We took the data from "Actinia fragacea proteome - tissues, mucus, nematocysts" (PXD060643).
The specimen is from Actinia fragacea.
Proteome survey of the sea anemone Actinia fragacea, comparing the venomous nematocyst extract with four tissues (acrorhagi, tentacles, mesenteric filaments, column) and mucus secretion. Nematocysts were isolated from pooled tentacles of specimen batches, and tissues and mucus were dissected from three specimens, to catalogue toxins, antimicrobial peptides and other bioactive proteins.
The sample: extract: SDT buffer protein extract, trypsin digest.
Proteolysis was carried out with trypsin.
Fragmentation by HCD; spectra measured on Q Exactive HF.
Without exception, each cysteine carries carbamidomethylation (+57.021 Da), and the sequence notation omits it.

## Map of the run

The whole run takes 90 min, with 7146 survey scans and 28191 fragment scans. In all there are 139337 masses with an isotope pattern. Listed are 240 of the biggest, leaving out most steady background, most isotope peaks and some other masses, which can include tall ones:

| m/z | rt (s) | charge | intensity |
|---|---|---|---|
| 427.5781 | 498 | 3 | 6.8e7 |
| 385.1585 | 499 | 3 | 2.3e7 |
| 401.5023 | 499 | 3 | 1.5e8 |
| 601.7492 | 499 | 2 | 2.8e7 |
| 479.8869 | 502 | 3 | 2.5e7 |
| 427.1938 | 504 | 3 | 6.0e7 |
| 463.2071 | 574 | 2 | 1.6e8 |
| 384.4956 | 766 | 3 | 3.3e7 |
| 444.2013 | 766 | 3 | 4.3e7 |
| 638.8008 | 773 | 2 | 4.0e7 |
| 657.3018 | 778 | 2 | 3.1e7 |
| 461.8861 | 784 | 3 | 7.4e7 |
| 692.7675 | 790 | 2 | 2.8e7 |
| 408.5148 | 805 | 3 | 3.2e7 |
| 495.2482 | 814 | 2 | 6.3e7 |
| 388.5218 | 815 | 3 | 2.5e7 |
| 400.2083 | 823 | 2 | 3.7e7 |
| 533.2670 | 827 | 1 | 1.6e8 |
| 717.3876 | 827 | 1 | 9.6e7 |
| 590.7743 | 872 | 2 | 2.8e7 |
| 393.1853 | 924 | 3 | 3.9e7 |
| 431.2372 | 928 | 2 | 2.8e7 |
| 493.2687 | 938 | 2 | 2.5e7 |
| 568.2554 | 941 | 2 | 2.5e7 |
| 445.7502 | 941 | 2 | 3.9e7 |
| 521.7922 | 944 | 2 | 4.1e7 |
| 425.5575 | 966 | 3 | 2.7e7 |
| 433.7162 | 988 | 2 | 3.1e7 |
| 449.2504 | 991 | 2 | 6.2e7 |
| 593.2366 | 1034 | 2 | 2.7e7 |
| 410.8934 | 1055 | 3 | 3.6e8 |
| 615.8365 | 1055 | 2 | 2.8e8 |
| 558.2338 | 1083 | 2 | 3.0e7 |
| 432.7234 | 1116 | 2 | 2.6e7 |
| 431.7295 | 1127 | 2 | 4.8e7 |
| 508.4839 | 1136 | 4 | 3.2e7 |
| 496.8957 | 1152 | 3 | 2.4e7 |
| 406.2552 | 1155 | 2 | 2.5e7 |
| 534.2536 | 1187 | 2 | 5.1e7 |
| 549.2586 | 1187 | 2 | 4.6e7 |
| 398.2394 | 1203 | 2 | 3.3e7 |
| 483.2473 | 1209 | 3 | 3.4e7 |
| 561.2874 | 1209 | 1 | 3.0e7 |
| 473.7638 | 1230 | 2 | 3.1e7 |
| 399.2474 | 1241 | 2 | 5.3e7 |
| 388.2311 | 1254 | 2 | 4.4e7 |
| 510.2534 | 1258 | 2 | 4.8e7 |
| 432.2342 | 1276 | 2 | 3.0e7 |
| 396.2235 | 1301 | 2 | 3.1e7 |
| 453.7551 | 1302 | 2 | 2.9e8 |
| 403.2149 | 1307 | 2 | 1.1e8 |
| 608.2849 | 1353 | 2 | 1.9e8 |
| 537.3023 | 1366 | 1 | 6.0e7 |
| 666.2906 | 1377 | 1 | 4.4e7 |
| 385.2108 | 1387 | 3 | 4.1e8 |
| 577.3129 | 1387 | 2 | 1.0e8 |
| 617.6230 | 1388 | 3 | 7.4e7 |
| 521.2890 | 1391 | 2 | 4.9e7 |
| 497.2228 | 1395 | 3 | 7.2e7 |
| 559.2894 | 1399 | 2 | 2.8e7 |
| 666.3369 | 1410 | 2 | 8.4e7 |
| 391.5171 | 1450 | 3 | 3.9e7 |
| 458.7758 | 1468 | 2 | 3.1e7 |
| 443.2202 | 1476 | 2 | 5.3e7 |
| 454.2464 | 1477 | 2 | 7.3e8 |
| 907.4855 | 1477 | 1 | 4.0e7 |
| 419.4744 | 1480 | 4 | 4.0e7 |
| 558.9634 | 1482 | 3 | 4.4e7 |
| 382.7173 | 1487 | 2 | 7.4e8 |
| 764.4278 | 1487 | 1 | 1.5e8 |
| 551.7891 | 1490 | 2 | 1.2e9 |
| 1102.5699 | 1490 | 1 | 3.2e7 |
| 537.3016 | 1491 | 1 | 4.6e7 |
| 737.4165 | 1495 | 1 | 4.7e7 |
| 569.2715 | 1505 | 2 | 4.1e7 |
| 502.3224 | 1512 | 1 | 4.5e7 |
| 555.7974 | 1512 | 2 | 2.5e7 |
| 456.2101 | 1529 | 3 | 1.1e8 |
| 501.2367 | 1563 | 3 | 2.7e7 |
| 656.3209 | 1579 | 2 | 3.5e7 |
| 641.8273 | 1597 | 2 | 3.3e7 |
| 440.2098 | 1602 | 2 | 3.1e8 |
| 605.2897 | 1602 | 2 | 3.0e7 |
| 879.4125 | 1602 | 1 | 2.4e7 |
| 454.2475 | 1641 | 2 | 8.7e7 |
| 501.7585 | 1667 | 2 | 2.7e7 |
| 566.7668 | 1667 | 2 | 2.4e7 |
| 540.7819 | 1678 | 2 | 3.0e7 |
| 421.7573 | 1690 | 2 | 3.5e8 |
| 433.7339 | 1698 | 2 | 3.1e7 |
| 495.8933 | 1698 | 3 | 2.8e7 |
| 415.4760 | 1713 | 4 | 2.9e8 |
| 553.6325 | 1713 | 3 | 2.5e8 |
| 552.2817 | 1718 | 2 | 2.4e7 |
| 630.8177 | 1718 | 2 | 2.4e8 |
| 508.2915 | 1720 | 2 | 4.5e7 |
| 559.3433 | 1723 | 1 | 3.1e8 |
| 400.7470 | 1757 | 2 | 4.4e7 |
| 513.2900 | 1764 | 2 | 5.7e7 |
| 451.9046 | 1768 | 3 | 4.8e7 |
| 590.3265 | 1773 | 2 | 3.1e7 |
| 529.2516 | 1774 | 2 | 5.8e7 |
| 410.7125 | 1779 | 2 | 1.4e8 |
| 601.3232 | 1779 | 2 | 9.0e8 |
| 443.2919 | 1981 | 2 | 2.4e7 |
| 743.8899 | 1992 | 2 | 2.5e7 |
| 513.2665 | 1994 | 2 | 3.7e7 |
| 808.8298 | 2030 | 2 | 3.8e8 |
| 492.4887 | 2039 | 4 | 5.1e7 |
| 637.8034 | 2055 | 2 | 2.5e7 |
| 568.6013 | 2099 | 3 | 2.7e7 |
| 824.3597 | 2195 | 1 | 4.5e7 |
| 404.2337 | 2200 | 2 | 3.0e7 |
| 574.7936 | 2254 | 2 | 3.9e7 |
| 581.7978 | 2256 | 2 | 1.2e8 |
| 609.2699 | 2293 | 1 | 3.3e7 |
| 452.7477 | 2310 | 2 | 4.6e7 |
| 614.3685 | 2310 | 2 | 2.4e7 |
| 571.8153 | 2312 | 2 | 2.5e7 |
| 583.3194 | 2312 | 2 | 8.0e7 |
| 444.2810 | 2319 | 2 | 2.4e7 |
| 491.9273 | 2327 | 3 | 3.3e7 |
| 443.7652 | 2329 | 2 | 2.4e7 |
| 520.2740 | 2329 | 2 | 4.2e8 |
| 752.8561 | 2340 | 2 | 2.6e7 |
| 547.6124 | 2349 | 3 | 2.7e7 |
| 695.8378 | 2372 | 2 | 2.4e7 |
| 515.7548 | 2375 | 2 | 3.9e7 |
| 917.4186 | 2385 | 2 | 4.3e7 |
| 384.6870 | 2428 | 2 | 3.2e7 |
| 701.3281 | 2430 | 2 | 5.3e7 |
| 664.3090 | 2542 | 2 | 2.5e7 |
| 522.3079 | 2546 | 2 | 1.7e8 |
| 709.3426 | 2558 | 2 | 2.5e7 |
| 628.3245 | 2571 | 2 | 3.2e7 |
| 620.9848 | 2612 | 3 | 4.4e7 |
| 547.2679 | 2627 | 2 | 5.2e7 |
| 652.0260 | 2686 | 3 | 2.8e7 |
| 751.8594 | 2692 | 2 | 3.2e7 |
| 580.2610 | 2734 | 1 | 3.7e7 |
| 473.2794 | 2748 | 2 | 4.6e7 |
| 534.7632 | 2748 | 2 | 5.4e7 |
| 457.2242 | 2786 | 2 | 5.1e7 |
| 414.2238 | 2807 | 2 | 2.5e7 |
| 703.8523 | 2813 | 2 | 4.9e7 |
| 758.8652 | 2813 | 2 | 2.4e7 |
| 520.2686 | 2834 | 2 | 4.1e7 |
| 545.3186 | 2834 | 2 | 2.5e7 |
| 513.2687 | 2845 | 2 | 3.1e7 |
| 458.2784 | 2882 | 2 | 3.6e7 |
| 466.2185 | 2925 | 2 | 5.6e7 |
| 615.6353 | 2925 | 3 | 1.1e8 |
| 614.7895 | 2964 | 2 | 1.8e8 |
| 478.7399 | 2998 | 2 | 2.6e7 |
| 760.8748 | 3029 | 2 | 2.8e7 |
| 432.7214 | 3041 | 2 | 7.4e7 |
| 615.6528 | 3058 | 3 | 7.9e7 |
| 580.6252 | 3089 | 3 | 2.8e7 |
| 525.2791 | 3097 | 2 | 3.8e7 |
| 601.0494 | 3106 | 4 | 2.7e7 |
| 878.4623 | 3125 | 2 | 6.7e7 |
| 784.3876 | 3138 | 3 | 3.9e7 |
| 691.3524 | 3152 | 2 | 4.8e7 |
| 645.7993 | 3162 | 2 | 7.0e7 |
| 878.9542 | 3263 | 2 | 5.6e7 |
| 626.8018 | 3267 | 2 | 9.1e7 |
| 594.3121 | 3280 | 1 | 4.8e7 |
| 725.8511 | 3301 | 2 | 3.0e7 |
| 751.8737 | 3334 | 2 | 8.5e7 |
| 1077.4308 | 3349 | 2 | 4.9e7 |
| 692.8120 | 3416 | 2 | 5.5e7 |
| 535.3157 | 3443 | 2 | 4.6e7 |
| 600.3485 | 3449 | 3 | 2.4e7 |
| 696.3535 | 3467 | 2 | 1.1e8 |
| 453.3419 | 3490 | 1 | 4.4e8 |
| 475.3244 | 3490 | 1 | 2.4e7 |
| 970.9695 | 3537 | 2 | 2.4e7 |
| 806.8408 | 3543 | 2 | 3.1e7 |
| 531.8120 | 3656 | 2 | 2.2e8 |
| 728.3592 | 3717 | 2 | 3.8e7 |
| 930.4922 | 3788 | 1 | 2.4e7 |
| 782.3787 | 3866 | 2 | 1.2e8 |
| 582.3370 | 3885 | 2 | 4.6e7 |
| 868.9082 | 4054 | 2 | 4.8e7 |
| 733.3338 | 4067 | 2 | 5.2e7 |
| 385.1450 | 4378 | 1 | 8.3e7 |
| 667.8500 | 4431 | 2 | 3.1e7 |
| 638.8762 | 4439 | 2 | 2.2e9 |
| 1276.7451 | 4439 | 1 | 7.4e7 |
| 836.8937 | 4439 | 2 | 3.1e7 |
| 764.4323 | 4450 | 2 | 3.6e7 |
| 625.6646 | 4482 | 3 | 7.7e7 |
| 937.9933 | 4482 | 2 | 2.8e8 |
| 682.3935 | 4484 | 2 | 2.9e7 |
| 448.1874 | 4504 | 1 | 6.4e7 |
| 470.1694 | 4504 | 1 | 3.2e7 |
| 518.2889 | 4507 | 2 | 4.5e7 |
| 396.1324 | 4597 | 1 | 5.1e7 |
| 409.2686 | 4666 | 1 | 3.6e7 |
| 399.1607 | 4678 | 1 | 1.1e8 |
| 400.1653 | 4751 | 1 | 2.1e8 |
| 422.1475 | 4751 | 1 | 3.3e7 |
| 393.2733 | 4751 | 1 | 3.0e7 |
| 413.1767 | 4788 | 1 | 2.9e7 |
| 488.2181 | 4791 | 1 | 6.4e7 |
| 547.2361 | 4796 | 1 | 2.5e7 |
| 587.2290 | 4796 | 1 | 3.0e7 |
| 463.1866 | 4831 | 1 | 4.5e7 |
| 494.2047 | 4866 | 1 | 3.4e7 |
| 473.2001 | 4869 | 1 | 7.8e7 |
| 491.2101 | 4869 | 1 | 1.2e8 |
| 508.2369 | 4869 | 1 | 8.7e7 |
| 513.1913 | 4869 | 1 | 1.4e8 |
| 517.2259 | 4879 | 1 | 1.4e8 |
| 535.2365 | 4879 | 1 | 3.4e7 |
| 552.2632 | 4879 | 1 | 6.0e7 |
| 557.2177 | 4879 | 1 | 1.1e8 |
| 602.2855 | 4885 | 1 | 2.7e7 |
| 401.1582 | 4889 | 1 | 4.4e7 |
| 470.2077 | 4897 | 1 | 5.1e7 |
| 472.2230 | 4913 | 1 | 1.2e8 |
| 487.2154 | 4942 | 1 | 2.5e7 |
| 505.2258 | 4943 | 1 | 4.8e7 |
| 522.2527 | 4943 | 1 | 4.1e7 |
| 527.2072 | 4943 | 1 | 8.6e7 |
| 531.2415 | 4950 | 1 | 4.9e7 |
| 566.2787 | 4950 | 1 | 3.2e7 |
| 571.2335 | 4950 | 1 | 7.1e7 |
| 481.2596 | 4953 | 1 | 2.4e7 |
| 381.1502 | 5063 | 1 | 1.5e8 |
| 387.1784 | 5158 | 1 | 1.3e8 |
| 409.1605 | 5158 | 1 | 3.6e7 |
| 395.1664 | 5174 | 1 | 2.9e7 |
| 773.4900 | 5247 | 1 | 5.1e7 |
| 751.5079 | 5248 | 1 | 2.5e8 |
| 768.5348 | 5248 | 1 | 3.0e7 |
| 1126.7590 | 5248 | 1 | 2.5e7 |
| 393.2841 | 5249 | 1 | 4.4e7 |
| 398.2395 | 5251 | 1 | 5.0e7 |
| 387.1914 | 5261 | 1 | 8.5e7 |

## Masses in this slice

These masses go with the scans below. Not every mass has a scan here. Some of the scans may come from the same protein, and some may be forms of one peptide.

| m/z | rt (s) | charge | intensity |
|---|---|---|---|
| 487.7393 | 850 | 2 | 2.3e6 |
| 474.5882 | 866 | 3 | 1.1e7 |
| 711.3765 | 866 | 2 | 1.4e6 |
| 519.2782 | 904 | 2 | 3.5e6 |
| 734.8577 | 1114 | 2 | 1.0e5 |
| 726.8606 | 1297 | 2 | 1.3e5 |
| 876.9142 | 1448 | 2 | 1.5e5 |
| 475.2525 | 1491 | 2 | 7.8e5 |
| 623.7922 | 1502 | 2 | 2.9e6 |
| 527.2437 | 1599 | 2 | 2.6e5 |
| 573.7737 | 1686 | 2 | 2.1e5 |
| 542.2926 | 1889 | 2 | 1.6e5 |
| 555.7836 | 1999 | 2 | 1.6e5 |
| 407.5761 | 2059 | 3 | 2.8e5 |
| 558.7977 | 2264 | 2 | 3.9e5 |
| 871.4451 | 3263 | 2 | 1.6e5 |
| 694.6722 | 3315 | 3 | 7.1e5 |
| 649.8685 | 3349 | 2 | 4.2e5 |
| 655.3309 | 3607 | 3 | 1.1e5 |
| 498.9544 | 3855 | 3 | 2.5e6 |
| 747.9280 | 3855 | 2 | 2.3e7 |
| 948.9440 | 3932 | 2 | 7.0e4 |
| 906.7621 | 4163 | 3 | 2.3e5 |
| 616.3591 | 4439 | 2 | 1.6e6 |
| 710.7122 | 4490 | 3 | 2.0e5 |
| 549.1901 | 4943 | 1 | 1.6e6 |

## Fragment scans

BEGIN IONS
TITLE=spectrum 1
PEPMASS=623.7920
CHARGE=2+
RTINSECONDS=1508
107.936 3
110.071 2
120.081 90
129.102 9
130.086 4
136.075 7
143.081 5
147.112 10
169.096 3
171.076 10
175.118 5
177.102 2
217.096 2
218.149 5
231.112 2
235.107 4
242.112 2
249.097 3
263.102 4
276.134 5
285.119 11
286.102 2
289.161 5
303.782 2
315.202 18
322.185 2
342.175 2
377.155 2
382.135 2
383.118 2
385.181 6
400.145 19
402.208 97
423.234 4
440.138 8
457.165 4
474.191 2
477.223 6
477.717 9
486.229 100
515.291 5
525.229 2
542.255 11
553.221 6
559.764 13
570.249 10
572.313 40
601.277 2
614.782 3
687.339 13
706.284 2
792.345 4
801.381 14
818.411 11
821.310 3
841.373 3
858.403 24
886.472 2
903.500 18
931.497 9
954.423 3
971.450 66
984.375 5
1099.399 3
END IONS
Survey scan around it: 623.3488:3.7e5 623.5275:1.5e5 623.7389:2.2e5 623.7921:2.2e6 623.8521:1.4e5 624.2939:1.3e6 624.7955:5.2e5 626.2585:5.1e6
First choice: AGFP(+15.99)GNDGIP(+15.99)GGR
How sure: 90%
Protein: Collagen alpha-1(I) chain-like isoform X1 (LOC116299574, A0A6P8IAA5, Actinia tenebrosa)
Peak assignments: [(120.08, "F immonium"), (143.08, "int(P(+15.99)G-CO)"), (171.08, "int(P(+15.99)G)"), (175.12, "y1"), (276.13, "b3"), (285.12, "int(P(+15.99)GN)"), (289.16, "y3"), (385.18, "y4-NH3"), (400.15, "int(P(+15.99)GND)"), (402.21, "y4"), (457.17, "int(P(+15.99)GNDG)"), (477.22, "y10-H2O 2+"), (477.72, "y10-NH3 2+"), (486.23, "y10 2+"), (515.29, "y5"), (559.76, "y11 2+"), (570.25, "int(P(+15.99)GNDGI)"), (572.31, "y6"), (614.78, "p-H2O 2+"), (687.34, "y7"), (801.38, "y8"), (841.37, "y9-NH3"), (858.40, "y9"), (954.42, "y10-NH3"), (971.45, "y10")]

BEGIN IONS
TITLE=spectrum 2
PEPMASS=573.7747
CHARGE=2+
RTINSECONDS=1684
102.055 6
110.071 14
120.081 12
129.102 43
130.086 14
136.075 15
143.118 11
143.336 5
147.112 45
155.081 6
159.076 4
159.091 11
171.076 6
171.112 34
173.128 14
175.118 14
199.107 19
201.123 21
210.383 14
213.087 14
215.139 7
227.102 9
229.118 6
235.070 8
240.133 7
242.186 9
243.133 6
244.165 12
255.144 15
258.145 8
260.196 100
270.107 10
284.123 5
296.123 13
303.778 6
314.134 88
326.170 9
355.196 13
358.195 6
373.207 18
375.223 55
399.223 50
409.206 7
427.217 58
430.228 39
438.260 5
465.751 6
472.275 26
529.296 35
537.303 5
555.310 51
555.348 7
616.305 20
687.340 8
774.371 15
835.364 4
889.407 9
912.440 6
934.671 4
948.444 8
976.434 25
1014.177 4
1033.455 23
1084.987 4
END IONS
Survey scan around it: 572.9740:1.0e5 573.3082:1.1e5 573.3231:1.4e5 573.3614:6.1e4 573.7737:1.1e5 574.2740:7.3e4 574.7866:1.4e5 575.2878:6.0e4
First choice: LGSDSAWGPEK
How sure: 99%
Protein: Uncharacterized protein LOC116286842 (LOC116286842, A0A6P8GYK1, Actinia tenebrosa)
Peak assignments: [(102.06, "E immonium"), (129.10, "y1-H2O"), (130.09, "y1-NH3"), (143.12, "a2"), (147.11, "y1"), (159.09, "W immonium"), (171.11, "b2"), (240.13, "b3-H2O"), (258.15, "b3"), (284.12, "int(GPE)"), (355.20, "y3-H2O"), (373.21, "y3"), (430.23, "y4"), (616.31, "y5"), (687.34, "y6"), (774.37, "y7"), (889.41, "y8"), (976.43, "y9"), (1033.46, "y10")]

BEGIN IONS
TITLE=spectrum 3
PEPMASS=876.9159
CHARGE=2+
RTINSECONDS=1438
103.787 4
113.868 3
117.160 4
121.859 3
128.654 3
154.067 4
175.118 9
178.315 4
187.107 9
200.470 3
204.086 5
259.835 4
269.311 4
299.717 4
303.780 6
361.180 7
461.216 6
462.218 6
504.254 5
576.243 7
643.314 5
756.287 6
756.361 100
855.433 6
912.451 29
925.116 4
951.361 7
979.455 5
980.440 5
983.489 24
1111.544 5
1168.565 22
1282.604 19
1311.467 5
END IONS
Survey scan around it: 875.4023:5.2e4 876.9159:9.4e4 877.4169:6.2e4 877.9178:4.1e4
First choice: GQDGLNGQAGVP(+15.99)GPQGER
How sure: 75%
Protein: Collagen alpha-1(I) chain-like isoform X1 (LOC116299574, A0A6P8IAA5, Actinia tenebrosa), if the peptide is right
Peak assignments: [(175.12, "y1"), (361.18, "y3"), (643.31, "y6"), (756.36, "y7"), (855.43, "y8"), (912.45, "y9"), (979.46, "b11-H2O"), (980.44, "b11-NH3"), (983.49, "y10"), (1111.54, "y11"), (1168.57, "y12"), (1282.60, "y13")]

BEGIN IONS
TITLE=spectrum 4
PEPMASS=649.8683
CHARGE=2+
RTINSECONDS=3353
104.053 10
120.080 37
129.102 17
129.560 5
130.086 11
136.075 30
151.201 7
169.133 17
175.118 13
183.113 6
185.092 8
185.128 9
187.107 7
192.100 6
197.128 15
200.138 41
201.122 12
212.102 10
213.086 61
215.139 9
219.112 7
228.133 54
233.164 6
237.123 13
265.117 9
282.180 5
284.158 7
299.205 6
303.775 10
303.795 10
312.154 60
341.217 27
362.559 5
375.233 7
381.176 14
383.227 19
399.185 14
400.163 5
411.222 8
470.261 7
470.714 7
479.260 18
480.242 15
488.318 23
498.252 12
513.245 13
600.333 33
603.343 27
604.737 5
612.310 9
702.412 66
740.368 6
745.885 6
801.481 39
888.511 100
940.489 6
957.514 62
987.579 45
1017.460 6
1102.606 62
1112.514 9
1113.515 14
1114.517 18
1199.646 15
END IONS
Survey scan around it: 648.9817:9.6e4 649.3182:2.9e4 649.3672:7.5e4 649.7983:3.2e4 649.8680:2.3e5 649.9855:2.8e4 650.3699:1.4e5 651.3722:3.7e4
First choice: VPDVSVVDLTVR
How sure: 99%
Protein: Glyceraldehyde-3-phosphate dehydrogenase (LOC116300146, A0A6P8I9T7, Actinia tenebrosa)
Peak assignments: [(169.13, "a2"), (175.12, "y1"), (183.11, "int(TV-H2O)"), (185.09, "int(PD-CO)"), (187.11, "int(VS)"), (197.13, "b2"), (201.12, "int(TV)"), (213.09, "int(PD)"), (215.14, "int(LT)"), (284.16, "a3"), (312.15, "b3"), (375.23, "y3"), (383.23, "a4"), (399.19, "int(PDVS)"), (411.22, "b4"), (470.26, "a5"), (480.24, "b5-H2O"), (488.32, "y4"), (498.25, "b5"), (600.33, "y11 2+"), (603.34, "y5"), (702.41, "y6"), (801.48, "y7"), (888.51, "y8"), (987.58, "y9"), (1102.61, "y10")]

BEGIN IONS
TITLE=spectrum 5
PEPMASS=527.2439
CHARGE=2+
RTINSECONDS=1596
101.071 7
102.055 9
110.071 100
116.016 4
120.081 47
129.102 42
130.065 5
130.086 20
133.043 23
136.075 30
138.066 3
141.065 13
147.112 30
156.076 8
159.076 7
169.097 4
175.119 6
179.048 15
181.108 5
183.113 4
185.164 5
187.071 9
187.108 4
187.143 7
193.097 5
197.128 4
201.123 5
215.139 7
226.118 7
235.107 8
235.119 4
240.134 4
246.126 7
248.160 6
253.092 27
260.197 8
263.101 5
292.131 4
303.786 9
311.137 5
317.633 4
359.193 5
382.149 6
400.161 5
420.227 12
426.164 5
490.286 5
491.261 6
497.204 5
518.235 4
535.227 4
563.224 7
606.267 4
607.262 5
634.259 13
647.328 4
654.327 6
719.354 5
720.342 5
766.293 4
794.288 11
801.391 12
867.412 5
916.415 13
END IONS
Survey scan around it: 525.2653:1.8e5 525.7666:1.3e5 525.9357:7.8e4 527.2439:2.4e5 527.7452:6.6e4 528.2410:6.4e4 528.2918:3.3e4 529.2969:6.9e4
First choice: HDFYACLK
How sure: 99%
Protein: Uncharacterized protein LOC116308546 (LOC116308546, A0A6P8JEN2, Actinia tenebrosa)
Peak assignments: [(110.07, "H immonium"), (120.08, "F immonium"), (129.10, "y1-H2O"), (130.09, "y1-NH3"), (133.04, "C(cam) immonium"), (136.08, "Y immonium"), (147.11, "y1"), (235.11, "int(YA)"), (253.09, "b2"), (260.20, "y2"), (263.10, "int(DF)"), (311.14, "int(FY)"), (317.63, "b5 2+"), (382.15, "b3-H2O"), (400.16, "b3"), (420.23, "y3"), (426.16, "int(DFY)"), (491.26, "y4"), (497.20, "int(DFYA)"), (518.24, "p-H2O 2+"), (535.23, "a4"), (563.22, "b4"), (606.27, "a5"), (634.26, "b5"), (654.33, "y5"), (766.29, "a6"), (794.29, "b6"), (801.39, "y6"), (916.42, "y7")]

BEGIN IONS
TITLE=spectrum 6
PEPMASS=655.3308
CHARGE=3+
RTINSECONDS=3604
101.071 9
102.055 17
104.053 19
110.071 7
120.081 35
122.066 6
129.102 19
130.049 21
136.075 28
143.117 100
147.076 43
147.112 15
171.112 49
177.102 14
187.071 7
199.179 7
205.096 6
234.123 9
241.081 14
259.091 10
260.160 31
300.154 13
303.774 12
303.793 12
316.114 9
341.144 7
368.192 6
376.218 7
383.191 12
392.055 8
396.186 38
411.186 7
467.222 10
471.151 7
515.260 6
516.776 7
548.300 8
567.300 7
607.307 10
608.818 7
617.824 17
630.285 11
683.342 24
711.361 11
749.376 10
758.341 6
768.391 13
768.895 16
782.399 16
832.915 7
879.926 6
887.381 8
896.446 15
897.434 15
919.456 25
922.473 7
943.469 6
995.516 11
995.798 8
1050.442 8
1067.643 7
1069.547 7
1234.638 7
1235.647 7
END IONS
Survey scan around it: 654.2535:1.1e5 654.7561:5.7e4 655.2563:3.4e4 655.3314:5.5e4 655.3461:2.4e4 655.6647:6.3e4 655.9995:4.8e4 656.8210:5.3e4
First choice: GIEEGLMTTIHAYTATQK
How sure: 99%
Protein: Glyceraldehyde-3-phosphate dehydrogenase (LOC116300146, A0A6P8I9T7, Actinia tenebrosa)
Peak assignments: [(101.07, "Q immonium"), (102.06, "E immonium"), (104.05, "M immonium"), (110.07, "H immonium"), (129.10, "y1-H2O"), (136.08, "Y immonium"), (143.12, "a2"), (147.11, "y1"), (171.11, "b2"), (187.07, "int(EG)"), (241.08, "int(EE-H2O)"), (259.09, "int(EE)"), (300.15, "b3"), (316.11, "int(EEG)"), (376.22, "y3"), (383.19, "y7-NH3 2+"), (411.19, "b4-H2O"), (516.78, "y9 2+"), (548.30, "y5"), (567.30, "y10 2+"), (608.82, "y11-H2O 2+"), (617.82, "y11 2+"), (683.34, "y12 2+"), (711.36, "y6"), (768.39, "y14 2+"), (768.90, "y14 2+ iso1"), (782.40, "y7"), (832.92, "y15 2+"), (897.43, "y16 2+"), (919.46, "y8"), (1234.64, "y11"), (1235.65, "y11 iso1")]

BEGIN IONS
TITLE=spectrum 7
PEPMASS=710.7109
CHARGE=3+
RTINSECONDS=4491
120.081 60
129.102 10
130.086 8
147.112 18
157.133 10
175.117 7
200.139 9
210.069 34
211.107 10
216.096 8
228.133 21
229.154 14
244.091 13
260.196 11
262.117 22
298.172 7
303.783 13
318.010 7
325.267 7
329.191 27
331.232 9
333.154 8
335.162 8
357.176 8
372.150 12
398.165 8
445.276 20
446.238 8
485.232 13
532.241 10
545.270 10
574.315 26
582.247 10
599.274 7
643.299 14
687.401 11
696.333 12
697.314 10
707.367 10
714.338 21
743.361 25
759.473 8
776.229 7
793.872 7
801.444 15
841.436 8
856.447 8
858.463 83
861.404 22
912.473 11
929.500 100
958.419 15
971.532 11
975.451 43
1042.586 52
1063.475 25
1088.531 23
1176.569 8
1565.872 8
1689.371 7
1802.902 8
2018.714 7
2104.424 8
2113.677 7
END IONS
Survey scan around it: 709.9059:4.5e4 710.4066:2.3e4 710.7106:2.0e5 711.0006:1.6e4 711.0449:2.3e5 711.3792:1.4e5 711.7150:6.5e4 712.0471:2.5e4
First choice: LNEQSAAFNILAGNLENAIK
How sure: 99%
Protein: Basic proline-rich protein-like (LOC116304569, A0A6P8IVP7, Actinia tenebrosa)
Peak assignments: [(120.08, "F immonium"), (129.10, "y1-H2O"), (130.09, "y1-NH3"), (147.11, "y1"), (200.14, "a2"), (211.11, "b2-NH3"), (216.10, "int(QS)"), (228.13, "b2"), (244.09, "int(NE)"), (260.20, "y2"), (262.12, "int(FN)"), (331.23, "y3"), (333.15, "int(AFN)"), (357.18, "b3"), (372.15, "int(NEQ)"), (445.28, "y4"), (446.24, "int(AFNI)"), (485.23, "b4"), (574.32, "y5"), (643.30, "b6"), (687.40, "y6"), (696.33, "b7-H2O"), (697.31, "b7-NH3"), (714.34, "b7"), (801.44, "y7"), (841.44, "y8-NH3"), (858.46, "y8"), (861.40, "b8"), (912.47, "y9-NH3"), (929.50, "y9"), (958.42, "b9-NH3"), (975.45, "b9"), (1042.59, "y10"), (1088.53, "b10")]

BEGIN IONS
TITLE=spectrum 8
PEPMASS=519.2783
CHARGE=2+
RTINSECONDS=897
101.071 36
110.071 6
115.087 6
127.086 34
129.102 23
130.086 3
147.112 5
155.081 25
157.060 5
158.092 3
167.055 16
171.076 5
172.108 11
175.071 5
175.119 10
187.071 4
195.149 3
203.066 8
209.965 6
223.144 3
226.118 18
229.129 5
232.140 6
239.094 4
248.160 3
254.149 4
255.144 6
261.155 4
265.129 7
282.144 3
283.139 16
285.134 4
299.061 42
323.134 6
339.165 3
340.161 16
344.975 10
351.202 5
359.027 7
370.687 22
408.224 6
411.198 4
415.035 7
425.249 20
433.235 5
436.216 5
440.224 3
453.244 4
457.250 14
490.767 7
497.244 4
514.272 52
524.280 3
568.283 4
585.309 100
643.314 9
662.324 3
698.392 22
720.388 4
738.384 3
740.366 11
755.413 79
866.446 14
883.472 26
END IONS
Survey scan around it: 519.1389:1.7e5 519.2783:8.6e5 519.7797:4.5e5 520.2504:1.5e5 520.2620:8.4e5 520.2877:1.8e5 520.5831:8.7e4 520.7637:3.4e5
First choice: GPQGIAGPQGR
How sure: 99%
Protein: Collagen alpha-1(I) chain-like isoform X1 (LOC116299574, A0A6P8IAA5, Actinia tenebrosa)
Peak assignments: [(101.07, "Q immonium"), (127.09, "a2"), (155.08, "b2"), (158.09, "y1-NH3"), (175.12, "y1"), (226.12, "int(PQ)"), (232.14, "y2"), (255.14, "a3"), (265.13, "b3-H2O"), (283.14, "b3"), (323.13, "b4-NH3"), (340.16, "b4"), (425.25, "a5"), (436.22, "b5-NH3"), (440.22, "y4-NH3"), (453.24, "b5"), (457.25, "y4"), (490.77, "y10 2+"), (497.24, "y5-NH3"), (514.27, "y5"), (524.28, "b6"), (568.28, "y6-NH3"), (585.31, "y6"), (698.39, "y7"), (738.38, "y8-NH3"), (755.41, "y8"), (866.45, "y9-NH3"), (883.47, "y9")]

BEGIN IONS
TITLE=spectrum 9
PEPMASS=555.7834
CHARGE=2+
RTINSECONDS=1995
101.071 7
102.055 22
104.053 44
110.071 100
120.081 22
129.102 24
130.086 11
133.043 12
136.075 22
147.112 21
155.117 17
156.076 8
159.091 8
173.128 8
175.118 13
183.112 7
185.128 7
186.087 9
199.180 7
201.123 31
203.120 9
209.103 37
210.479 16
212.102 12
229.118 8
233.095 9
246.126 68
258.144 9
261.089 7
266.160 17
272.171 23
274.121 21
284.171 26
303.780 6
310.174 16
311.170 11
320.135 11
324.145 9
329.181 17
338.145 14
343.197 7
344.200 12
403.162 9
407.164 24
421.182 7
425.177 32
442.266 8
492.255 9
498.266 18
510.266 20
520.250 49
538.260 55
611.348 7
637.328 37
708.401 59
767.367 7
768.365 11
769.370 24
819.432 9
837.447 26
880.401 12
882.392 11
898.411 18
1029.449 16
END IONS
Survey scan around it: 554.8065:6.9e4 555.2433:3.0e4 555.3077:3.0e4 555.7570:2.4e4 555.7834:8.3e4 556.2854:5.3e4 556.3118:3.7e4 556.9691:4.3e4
First choice: CIEPLPEPR
How sure: 90%
Protein: Collagen alpha-1(I) chain-like (LOC116308160, A0A6P8J357, Actinia tenebrosa)
Peak assignments: [(102.06, "E immonium"), (133.04, "a1"), (175.12, "y1"), (246.13, "a2"), (272.17, "y2"), (274.12, "b2"), (403.16, "b3"), (498.27, "y4"), (611.35, "y5"), (708.40, "y6"), (819.43, "y7-H2O"), (837.45, "y7")]

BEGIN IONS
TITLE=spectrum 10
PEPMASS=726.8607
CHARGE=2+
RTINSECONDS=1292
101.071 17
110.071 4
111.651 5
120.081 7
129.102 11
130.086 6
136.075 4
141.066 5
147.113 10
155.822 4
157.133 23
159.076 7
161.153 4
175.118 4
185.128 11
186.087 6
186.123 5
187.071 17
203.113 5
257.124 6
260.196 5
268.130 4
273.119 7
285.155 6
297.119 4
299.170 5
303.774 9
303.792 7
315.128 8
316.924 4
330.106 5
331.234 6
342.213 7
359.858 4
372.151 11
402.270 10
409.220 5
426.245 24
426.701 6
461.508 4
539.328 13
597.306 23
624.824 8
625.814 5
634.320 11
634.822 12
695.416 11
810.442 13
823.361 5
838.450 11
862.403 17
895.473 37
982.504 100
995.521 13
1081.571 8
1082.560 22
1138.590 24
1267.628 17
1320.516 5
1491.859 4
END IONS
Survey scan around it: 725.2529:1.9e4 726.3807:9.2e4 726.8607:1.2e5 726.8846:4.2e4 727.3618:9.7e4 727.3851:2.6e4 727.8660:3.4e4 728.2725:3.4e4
First choice: GEQGVSGIQGNPGPR
How sure: 99%
Protein: Collagen alpha-1(I) chain-like (LOC116308160, A0A6P8J357, Actinia tenebrosa)
Peak assignments: [(101.07, "Q immonium"), (159.08, "a2"), (175.12, "y1"), (186.09, "int(QG)"), (187.07, "b2"), (285.16, "int(QGV)"), (297.12, "b3-H2O"), (299.17, "int(GIQ)"), (315.13, "b3"), (372.15, "b4"), (409.22, "y4-NH3"), (426.25, "y4"), (597.31, "y6"), (624.82, "y13-H2O 2+"), (838.45, "y8"), (895.47, "y9"), (982.50, "y10"), (1081.57, "y11"), (1138.59, "y12")]

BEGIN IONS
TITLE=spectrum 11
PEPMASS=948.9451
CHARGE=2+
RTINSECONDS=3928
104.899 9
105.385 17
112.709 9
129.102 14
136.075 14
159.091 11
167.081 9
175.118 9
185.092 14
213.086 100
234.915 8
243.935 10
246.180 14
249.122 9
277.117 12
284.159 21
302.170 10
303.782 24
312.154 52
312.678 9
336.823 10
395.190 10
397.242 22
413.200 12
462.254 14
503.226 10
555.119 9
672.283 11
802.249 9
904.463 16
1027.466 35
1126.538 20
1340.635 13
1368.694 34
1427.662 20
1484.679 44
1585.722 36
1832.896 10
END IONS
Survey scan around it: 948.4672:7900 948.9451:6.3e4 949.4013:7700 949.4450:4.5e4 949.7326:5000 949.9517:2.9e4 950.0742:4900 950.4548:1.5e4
First choice: PDVTGSDVVDTWYSEVK
How sure: 99%
Protein: Golgi-associated plant pathogenesis-related protein 1-like (LOC116287103, A0A6P8H1R0, Actinia tenebrosa)
Peak assignments: [(129.10, "y1-H2O"), (136.08, "Y immonium"), (159.09, "W immonium"), (185.09, "a2"), (213.09, "b2"), (246.18, "y2"), (284.16, "a3"), (312.15, "b3"), (395.19, "b4-H2O"), (413.20, "b4"), (462.25, "y4"), (672.28, "b7"), (1027.47, "y8"), (1126.54, "y9"), (1340.64, "y11"), (1427.66, "y12"), (1484.68, "y13"), (1585.72, "y14")]

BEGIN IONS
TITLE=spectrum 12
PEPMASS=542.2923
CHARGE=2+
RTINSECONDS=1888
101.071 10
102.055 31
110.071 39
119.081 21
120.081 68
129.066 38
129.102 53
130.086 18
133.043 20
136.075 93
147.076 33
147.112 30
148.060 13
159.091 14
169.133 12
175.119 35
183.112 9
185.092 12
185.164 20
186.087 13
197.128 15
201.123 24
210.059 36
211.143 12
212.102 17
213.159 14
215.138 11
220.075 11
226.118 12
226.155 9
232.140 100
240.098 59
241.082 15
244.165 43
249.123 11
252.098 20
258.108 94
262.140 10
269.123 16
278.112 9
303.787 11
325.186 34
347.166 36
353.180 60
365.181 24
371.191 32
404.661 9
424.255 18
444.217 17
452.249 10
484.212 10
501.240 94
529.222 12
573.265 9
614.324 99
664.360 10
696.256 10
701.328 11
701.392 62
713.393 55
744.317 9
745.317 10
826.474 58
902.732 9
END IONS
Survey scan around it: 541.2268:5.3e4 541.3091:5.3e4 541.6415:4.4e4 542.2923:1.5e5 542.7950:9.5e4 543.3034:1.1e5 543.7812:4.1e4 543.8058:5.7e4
First choice: EQIVIGPN(+0.98)GR
How sure: 99%
Protein: Collagen alpha-1(I) chain-like (LOC116308160, A0A6P8J357, Actinia tenebrosa)
Peak assignments: [(101.07, "Q immonium"), (102.06, "a1"), (175.12, "y1"), (185.16, "int(IV-CO)"), (213.16, "int(IV)"), (232.14, "y2"), (240.10, "b2-H2O"), (241.08, "b2-NH3"), (258.11, "b2"), (347.17, "y3"), (353.18, "b3-H2O"), (371.19, "b3"), (444.22, "y4"), (452.25, "b4-H2O"), (484.21, "y5-NH3"), (501.24, "y5"), (614.32, "y6"), (713.39, "y7"), (826.47, "y8")]

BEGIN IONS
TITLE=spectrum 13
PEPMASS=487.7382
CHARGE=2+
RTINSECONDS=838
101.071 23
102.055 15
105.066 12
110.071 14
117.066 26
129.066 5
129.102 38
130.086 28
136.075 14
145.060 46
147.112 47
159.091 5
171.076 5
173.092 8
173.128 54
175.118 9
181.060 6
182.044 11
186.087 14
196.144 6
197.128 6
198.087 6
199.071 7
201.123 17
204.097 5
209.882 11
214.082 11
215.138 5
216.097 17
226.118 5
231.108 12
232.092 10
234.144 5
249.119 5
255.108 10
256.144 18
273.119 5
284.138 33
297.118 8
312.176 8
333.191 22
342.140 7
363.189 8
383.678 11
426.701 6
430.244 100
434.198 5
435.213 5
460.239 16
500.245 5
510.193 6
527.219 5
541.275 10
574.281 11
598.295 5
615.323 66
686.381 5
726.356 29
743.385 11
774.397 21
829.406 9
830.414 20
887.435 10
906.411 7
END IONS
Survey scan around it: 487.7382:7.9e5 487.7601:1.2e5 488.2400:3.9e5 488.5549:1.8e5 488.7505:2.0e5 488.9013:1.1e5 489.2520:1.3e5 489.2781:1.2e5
First choice: SGSQGQPWK
How sure: 99%
Protein: MAM and LDL-receptor class A domain-containing protein 1-like (LOC116302414, A0A6P8IKS6, Actinia tenebrosa)
Peak assignments: [(101.07, "Q immonium"), (117.07, "a2"), (129.10, "y1-H2O"), (130.09, "y1-NH3"), (145.06, "b2"), (147.11, "y1"), (159.09, "W immonium"), (186.09, "int(QG)"), (198.09, "int(SQ-H2O)"), (204.10, "a3"), (214.08, "b3-H2O"), (216.10, "int(SQ)"), (226.12, "int(QP)"), (232.09, "b3"), (255.11, "int(GSQ-H2O)"), (256.14, "int(PW-CO)"), (273.12, "int(GSQ)"), (284.14, "int(PW)"), (333.19, "y2"), (342.14, "b4-H2O"), (430.24, "y3"), (435.21, "y8-H2O 2+"), (527.22, "b6-H2O"), (541.28, "y4-NH3"), (598.30, "y5-NH3"), (615.32, "y5"), (726.36, "y6-NH3"), (743.39, "y6"), (830.41, "y7"), (887.44, "y8")]

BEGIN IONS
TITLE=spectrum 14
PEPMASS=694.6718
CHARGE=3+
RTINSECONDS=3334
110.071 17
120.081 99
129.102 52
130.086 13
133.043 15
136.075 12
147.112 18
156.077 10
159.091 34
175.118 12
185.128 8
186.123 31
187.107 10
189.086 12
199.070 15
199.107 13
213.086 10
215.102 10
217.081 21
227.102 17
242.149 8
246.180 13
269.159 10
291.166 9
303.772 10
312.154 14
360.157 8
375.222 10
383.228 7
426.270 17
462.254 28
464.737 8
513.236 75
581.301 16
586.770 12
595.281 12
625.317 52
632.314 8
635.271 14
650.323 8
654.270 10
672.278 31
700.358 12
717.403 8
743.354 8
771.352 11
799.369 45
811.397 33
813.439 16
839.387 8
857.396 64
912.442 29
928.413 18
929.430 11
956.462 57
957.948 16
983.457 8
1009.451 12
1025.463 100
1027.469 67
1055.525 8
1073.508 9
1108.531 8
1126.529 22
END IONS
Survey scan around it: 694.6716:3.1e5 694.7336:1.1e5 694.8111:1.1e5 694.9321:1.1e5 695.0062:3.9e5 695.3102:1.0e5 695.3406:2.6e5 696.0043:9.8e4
Relative to scan 11, this peptide measures about 185.12 Da heavier. Recurring here: scan 11's y2, y4, y8 and y9. Moved by the same mass: scan 11's b7 to 857.40 (b9 here).
First choice: GKPDVTGSDVVDTWYSEVK
How sure: 99%
Protein: Golgi-associated plant pathogenesis-related protein 1-like (LOC116287103, A0A6P8H1R0, Actinia tenebrosa)
Peak assignments: [(129.10, "y1-H2O"), (130.09, "y1-NH3"), (136.08, "Y immonium"), (147.11, "y1"), (159.09, "W immonium"), (186.12, "b2"), (246.18, "y2"), (312.15, "int(PDV)"), (375.22, "y3"), (462.25, "y4"), (625.32, "y5"), (811.40, "y6"), (839.39, "b9-H2O"), (857.40, "b9"), (912.44, "y7"), (956.46, "b10"), (1009.45, "y8-H2O"), (1027.47, "y8"), (1055.53, "b11"), (1108.53, "y9-H2O"), (1126.53, "y9")]

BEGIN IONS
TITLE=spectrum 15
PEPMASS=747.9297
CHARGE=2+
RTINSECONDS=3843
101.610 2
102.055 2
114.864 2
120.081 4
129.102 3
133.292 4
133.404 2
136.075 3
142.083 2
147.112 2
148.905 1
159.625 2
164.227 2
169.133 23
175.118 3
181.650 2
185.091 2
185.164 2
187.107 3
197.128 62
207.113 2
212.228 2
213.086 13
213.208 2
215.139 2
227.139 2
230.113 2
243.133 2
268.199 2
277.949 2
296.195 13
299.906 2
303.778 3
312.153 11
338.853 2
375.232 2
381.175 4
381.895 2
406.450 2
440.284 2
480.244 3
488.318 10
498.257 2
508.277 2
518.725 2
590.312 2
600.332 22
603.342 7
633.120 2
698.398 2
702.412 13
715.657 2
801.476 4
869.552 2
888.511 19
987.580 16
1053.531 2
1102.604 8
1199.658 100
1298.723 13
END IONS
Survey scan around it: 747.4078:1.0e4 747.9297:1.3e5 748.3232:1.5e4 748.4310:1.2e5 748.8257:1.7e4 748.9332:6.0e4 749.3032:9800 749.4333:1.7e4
Relative to scan 4, this peptide measures about 196.12 Da heavier. The peaks in common include scan 4's y4, y5, y6, y7, y8, y9, y10 and y11 2+. Shifted by that mass: scan 4's b3 to 508.28 (b5 here).
First choice: VPVPDVSVVDLTVR
How sure: 99%
Protein: Glyceraldehyde-3-phosphate dehydrogenase (LOC116300146, A0A6P8I9T7, Actinia tenebrosa)
Peak assignments: [(169.13, "a2"), (175.12, "y1"), (185.09, "int(PD-CO)"), (187.11, "int(VS)"), (197.13, "b2"), (213.09, "int(PD)"), (215.14, "int(LT)"), (268.20, "a3"), (296.20, "b3"), (312.15, "int(VPD)"), (375.23, "y3"), (488.32, "y4"), (498.26, "int(PDVSV)"), (508.28, "b5"), (600.33, "y11 2+"), (603.34, "y5"), (698.40, "y13 2+"), (702.41, "y6"), (801.48, "y7"), (888.51, "y8"), (987.58, "y9"), (1102.60, "y10"), (1199.66, "y11"), (1298.72, "y12")]

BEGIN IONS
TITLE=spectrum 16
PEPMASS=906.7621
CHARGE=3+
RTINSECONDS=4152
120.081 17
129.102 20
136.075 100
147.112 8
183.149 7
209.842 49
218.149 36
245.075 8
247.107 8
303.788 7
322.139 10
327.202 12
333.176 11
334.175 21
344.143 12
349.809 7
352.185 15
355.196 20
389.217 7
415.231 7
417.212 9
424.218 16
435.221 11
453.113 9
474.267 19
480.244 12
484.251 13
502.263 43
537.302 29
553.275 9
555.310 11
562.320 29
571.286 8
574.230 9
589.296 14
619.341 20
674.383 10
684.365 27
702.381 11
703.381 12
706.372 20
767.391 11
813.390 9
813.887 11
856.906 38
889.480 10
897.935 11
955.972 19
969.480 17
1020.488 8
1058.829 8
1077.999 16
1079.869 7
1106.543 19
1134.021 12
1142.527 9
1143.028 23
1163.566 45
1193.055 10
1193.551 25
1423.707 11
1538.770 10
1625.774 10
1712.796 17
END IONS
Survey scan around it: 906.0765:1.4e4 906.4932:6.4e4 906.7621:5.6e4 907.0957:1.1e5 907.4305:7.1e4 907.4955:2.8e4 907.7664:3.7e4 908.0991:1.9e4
First choice: LGYTEDEVVSSDFIGHTTSSIFDAK
How sure: 99%
Protein: Glyceraldehyde-3-phosphate dehydrogenase (LOC116300146, A0A6P8I9T7, Actinia tenebrosa)
Peak assignments: [(120.08, "F immonium"), (129.10, "y1-H2O"), (136.08, "Y immonium"), (147.11, "y1"), (218.15, "y2"), (245.08, "int(ED)"), (322.14, "int(GYT)"), (333.18, "y3"), (334.18, "b3"), (344.14, "int(DEV)"), (417.21, "b4-H2O"), (435.22, "b4"), (480.24, "y4"), (767.39, "y7"), (813.39, "y15 2+"), (813.89, "y15 2+ iso1"), (856.91, "y16 2+"), (897.94, "y17-NH3 2+"), (955.97, "y18 2+"), (969.48, "y9"), (1020.49, "y19 2+"), (1078.00, "y20 2+"), (1106.54, "y10"), (1134.02, "y21-NH3 2+"), (1142.53, "y21 2+"), (1143.03, "y21 2+ iso1"), (1163.57, "y11"), (1193.06, "y22 2+"), (1193.55, "b22 2+"), (1423.71, "y13"), (1625.77, "y15"), (1712.80, "y16")]

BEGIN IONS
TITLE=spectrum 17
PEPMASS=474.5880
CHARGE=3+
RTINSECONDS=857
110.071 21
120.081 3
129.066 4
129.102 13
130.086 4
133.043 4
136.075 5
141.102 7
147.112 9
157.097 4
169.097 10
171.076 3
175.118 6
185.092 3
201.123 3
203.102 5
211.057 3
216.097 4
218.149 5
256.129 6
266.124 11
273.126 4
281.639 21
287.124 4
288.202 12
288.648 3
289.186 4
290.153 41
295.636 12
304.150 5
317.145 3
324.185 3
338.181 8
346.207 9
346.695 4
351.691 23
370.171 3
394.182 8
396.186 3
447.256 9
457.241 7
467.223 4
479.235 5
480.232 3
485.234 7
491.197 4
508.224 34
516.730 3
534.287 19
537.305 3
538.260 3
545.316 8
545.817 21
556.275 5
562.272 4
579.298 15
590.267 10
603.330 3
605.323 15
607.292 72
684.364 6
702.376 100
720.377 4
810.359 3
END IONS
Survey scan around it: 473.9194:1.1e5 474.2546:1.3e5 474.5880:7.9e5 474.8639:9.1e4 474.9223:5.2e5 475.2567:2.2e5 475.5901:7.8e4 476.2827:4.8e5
First choice: GAHQNVIPASTGAAK
How sure: 99%
Protein: Glyceraldehyde-3-phosphate dehydrogenase (LOC116300146, A0A6P8I9T7, Actinia tenebrosa)
Peak assignments: [(110.07, "H immonium"), (129.07, "b2"), (129.10, "y1-H2O"), (130.09, "y1-NH3"), (141.10, "int(PA-CO)"), (147.11, "y1"), (169.10, "int(PA)"), (201.12, "y2-NH3"), (218.15, "y2"), (256.13, "int(PAS)"), (266.12, "b3"), (289.19, "y3"), (295.64, "b6-NH3 2+"), (304.15, "b6 2+"), (317.15, "int(ASTG)"), (346.21, "y4"), (351.69, "y8 2+"), (394.18, "b4"), (447.26, "y5"), (479.24, "int(HQNV)"), (480.23, "a5"), (485.23, "int(PASTGA)"), (491.20, "b5-NH3"), (508.22, "b5"), (534.29, "y6"), (579.30, "a6"), (590.27, "b6-NH3"), (605.32, "y7"), (607.29, "b6"), (684.36, "y8-H2O"), (702.38, "y8"), (720.38, "b7")]

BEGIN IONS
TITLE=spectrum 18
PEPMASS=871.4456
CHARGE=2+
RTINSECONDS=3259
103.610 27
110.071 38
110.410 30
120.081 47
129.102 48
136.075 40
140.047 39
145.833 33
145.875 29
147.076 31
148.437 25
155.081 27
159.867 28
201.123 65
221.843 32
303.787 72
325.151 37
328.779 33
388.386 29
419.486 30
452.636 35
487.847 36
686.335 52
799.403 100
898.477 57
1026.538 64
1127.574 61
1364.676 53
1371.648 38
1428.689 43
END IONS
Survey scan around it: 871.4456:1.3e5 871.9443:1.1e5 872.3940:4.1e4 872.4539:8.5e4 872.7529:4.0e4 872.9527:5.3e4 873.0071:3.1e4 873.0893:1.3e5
First choice: TVLGPM(+15.99)TQVSNIYFR
How sure: 99%
Protein: Basic proline-rich protein-like (LOC116304569, A0A6P8IVP7, Actinia tenebrosa)
Peak assignments: [(120.08, "F immonium"), (136.08, "Y immonium"), (155.08, "int(GP)"), (201.12, "b2"), (686.34, "y11 2+"), (799.40, "y6"), (898.48, "y7"), (1026.54, "y8"), (1127.57, "y9"), (1371.65, "y11"), (1428.69, "y12")]

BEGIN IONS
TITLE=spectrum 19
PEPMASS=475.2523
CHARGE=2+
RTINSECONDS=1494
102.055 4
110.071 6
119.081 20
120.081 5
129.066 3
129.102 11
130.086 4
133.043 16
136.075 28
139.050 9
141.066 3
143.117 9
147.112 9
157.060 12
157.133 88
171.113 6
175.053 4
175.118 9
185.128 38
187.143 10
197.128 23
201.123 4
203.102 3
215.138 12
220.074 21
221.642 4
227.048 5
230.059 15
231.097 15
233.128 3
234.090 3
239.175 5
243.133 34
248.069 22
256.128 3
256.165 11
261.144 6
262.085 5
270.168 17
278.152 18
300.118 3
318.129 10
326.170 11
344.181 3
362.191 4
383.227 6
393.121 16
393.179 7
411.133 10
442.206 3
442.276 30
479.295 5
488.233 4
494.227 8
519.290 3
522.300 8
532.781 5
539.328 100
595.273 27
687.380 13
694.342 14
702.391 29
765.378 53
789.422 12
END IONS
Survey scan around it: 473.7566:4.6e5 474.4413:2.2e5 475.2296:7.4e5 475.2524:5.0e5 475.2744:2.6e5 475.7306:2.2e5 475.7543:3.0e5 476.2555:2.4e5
First choice: AIAVTTDMK
How sure: 99%
Protein: Cytidine deaminase (LOC116304989, A0A6P8IUD9, Actinia tenebrosa)
Peak assignments: [(129.10, "y1-H2O"), (130.09, "y1-NH3"), (143.12, "int(AV-CO)"), (147.11, "y1"), (157.13, "a2"), (171.11, "int(AV)"), (185.13, "b2"), (201.12, "int(VT)"), (203.10, "int(TT)"), (256.17, "b3"), (278.15, "y2"), (300.12, "int(TTD-H2O)"), (318.13, "int(TTD)"), (393.18, "y3"), (494.23, "y4"), (595.27, "y5"), (694.34, "y6"), (765.38, "y7")]

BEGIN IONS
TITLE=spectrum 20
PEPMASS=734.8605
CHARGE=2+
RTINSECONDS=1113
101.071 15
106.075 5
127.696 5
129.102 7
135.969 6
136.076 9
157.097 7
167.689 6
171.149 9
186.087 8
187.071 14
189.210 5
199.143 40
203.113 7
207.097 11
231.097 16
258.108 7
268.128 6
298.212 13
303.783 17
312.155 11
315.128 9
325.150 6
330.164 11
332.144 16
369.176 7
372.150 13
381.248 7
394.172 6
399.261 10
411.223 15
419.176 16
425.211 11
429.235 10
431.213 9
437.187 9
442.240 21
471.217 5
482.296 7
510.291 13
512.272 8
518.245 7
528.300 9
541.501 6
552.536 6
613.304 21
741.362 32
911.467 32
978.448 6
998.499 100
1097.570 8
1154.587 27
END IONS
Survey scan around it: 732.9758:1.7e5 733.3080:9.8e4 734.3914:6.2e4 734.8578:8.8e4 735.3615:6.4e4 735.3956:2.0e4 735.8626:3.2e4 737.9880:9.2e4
Compared with scan 10, the neutral mass is about 16.00 Da heavier. Recurring here: scan 10's b2, b3 and b4. Shifted by that mass: that scan's y4 to 442.24, y6 to 613.30, y9 to 911.47, y10 to 998.50, y11 to 1097.57.
First choice: GEQGVSGIQGNP(+15.99)GPR
How sure: 65%
Protein: Collagen alpha-1(I) chain-like (LOC116308160, A0A6P8J357, Actinia tenebrosa), if the peptide is right
Peak assignments: [(101.07, "Q immonium"), (129.10, "int(GV-CO)"), (157.10, "int(GV)"), (186.09, "int(QG)"), (187.07, "b2"), (258.11, "int(EQ)"), (268.13, "int(P(+15.99)GP)"), (315.13, "b3"), (372.15, "b4"), (425.21, "y4-NH3"), (442.24, "y4"), (471.22, "b5"), (613.30, "y6"), (741.36, "y7"), (911.47, "y9"), (998.50, "y10"), (1097.57, "y11"), (1154.59, "y12")]

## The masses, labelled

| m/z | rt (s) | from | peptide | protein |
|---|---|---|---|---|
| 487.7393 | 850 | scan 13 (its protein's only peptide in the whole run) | SGSQGQPWK | MAM and LDL-receptor class A domain-containing protein 1-like (A0A6P8IKS6) (rests on one peptide) |
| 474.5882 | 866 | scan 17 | GAHQNVIPASTGAAK | Glyceraldehyde-3-phosphate dehydrogenase (A0A6P8I9T7) |
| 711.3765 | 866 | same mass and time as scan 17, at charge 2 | GAHQNVIPASTGAAK | Glyceraldehyde-3-phosphate dehydrogenase (A0A6P8I9T7) |
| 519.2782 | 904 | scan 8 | GPQGIAGPQGR | Collagen alpha-1(I) chain-like isoform X1 (A0A6P8IAA5) |
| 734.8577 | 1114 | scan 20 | GEQGVSGIQGNP(+15.99)GPR (uncertain) | Collagen alpha-1(I) chain-like (A0A6P8J357), if the peptide is right |
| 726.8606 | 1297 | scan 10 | GEQGVSGIQGNPGPR | Collagen alpha-1(I) chain-like (A0A6P8J357) |
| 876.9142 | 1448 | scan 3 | GQDGLNGQAGVP(+15.99)GPQGER (uncertain) | Collagen alpha-1(I) chain-like isoform X1 (A0A6P8IAA5), if the peptide is right |
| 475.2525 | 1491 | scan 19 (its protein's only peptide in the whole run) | AIAVTTDMK | Cytidine deaminase (A0A6P8IUD9) (rests on one peptide) |
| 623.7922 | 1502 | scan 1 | AGFP(+15.99)GNDGIP(+15.99)GGR | Collagen alpha-1(I) chain-like isoform X1 (A0A6P8IAA5) |
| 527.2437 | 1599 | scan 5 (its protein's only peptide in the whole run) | HDFYACLK | Uncharacterized protein LOC116308546 (A0A6P8JEN2) (rests on one peptide) |
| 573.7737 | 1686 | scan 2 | LGSDSAWGPEK | Uncharacterized protein LOC116286842 (A0A6P8GYK1) |
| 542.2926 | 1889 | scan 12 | EQIVIGPN(+0.98)GR | Collagen alpha-1(I) chain-like (A0A6P8J357) |
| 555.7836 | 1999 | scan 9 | CIEPLPEPR | Collagen alpha-1(I) chain-like (A0A6P8J357) |
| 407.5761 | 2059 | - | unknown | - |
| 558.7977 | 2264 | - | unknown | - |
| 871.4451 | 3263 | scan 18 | TVLGPM(+15.99)TQVSNIYFR | Basic proline-rich protein-like (A0A6P8IVP7) |
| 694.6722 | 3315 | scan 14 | GKPDVTGSDVVDTWYSEVK | Golgi-associated plant pathogenesis-related protein 1-like (A0A6P8H1R0) |
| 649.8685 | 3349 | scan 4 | VPDVSVVDLTVR | Glyceraldehyde-3-phosphate dehydrogenase (A0A6P8I9T7) |
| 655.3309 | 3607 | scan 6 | GIEEGLMTTIHAYTATQK | Glyceraldehyde-3-phosphate dehydrogenase (A0A6P8I9T7) |
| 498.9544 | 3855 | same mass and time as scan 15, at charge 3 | VPVPDVSVVDLTVR | Glyceraldehyde-3-phosphate dehydrogenase (A0A6P8I9T7) |
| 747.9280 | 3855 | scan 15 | VPVPDVSVVDLTVR | Glyceraldehyde-3-phosphate dehydrogenase (A0A6P8I9T7) |
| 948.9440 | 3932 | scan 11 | PDVTGSDVVDTWYSEVK | Golgi-associated plant pathogenesis-related protein 1-like (A0A6P8H1R0) |
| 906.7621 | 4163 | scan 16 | LGYTEDEVVSSDFIGHTTSSIFDAK | Glyceraldehyde-3-phosphate dehydrogenase (A0A6P8I9T7) |
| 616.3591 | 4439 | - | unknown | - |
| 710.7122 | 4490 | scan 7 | LNEQSAAFNILAGNLENAIK | Basic proline-rich protein-like (A0A6P8IVP7) |
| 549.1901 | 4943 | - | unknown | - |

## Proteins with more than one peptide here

- Scans 1 and 8: 2 peptides of Collagen alpha-1(I) chain-like isoform X1 (LOC116299574, A0A6P8IAA5, Actinia tenebrosa). These scans cover residues 322-332 and 930-942 of its 1659 residues. Scan 3 may belong here too.
- Scans 4, 6, 15, 16 and 17: 5 peptides of Glyceraldehyde-3-phosphate dehydrogenase (LOC116300146, A0A6P8I9T7, Actinia tenebrosa). These scans cover residues 168-185, 200-214, 234-247 and 274-298 of its 335 residues.
- Scans 7 and 18: 2 peptides of Basic proline-rich protein-like (LOC116304569, A0A6P8IVP7, Actinia tenebrosa). These scans cover residues 214-248 of its 302 residues.
- Scans 9, 10 and 12: 3 peptides of Collagen alpha-1(I) chain-like (LOC116308160, A0A6P8J357, Actinia tenebrosa). These scans cover residues 69-87 and 391-405 of its 1453 residues. Scan 20 may belong here too.
- Scans 11 and 14: 2 peptides of Golgi-associated plant pathogenesis-related protein 1-like (LOC116287103, A0A6P8H1R0, Actinia tenebrosa). These scans cover residues 67-85 of its 147 residues.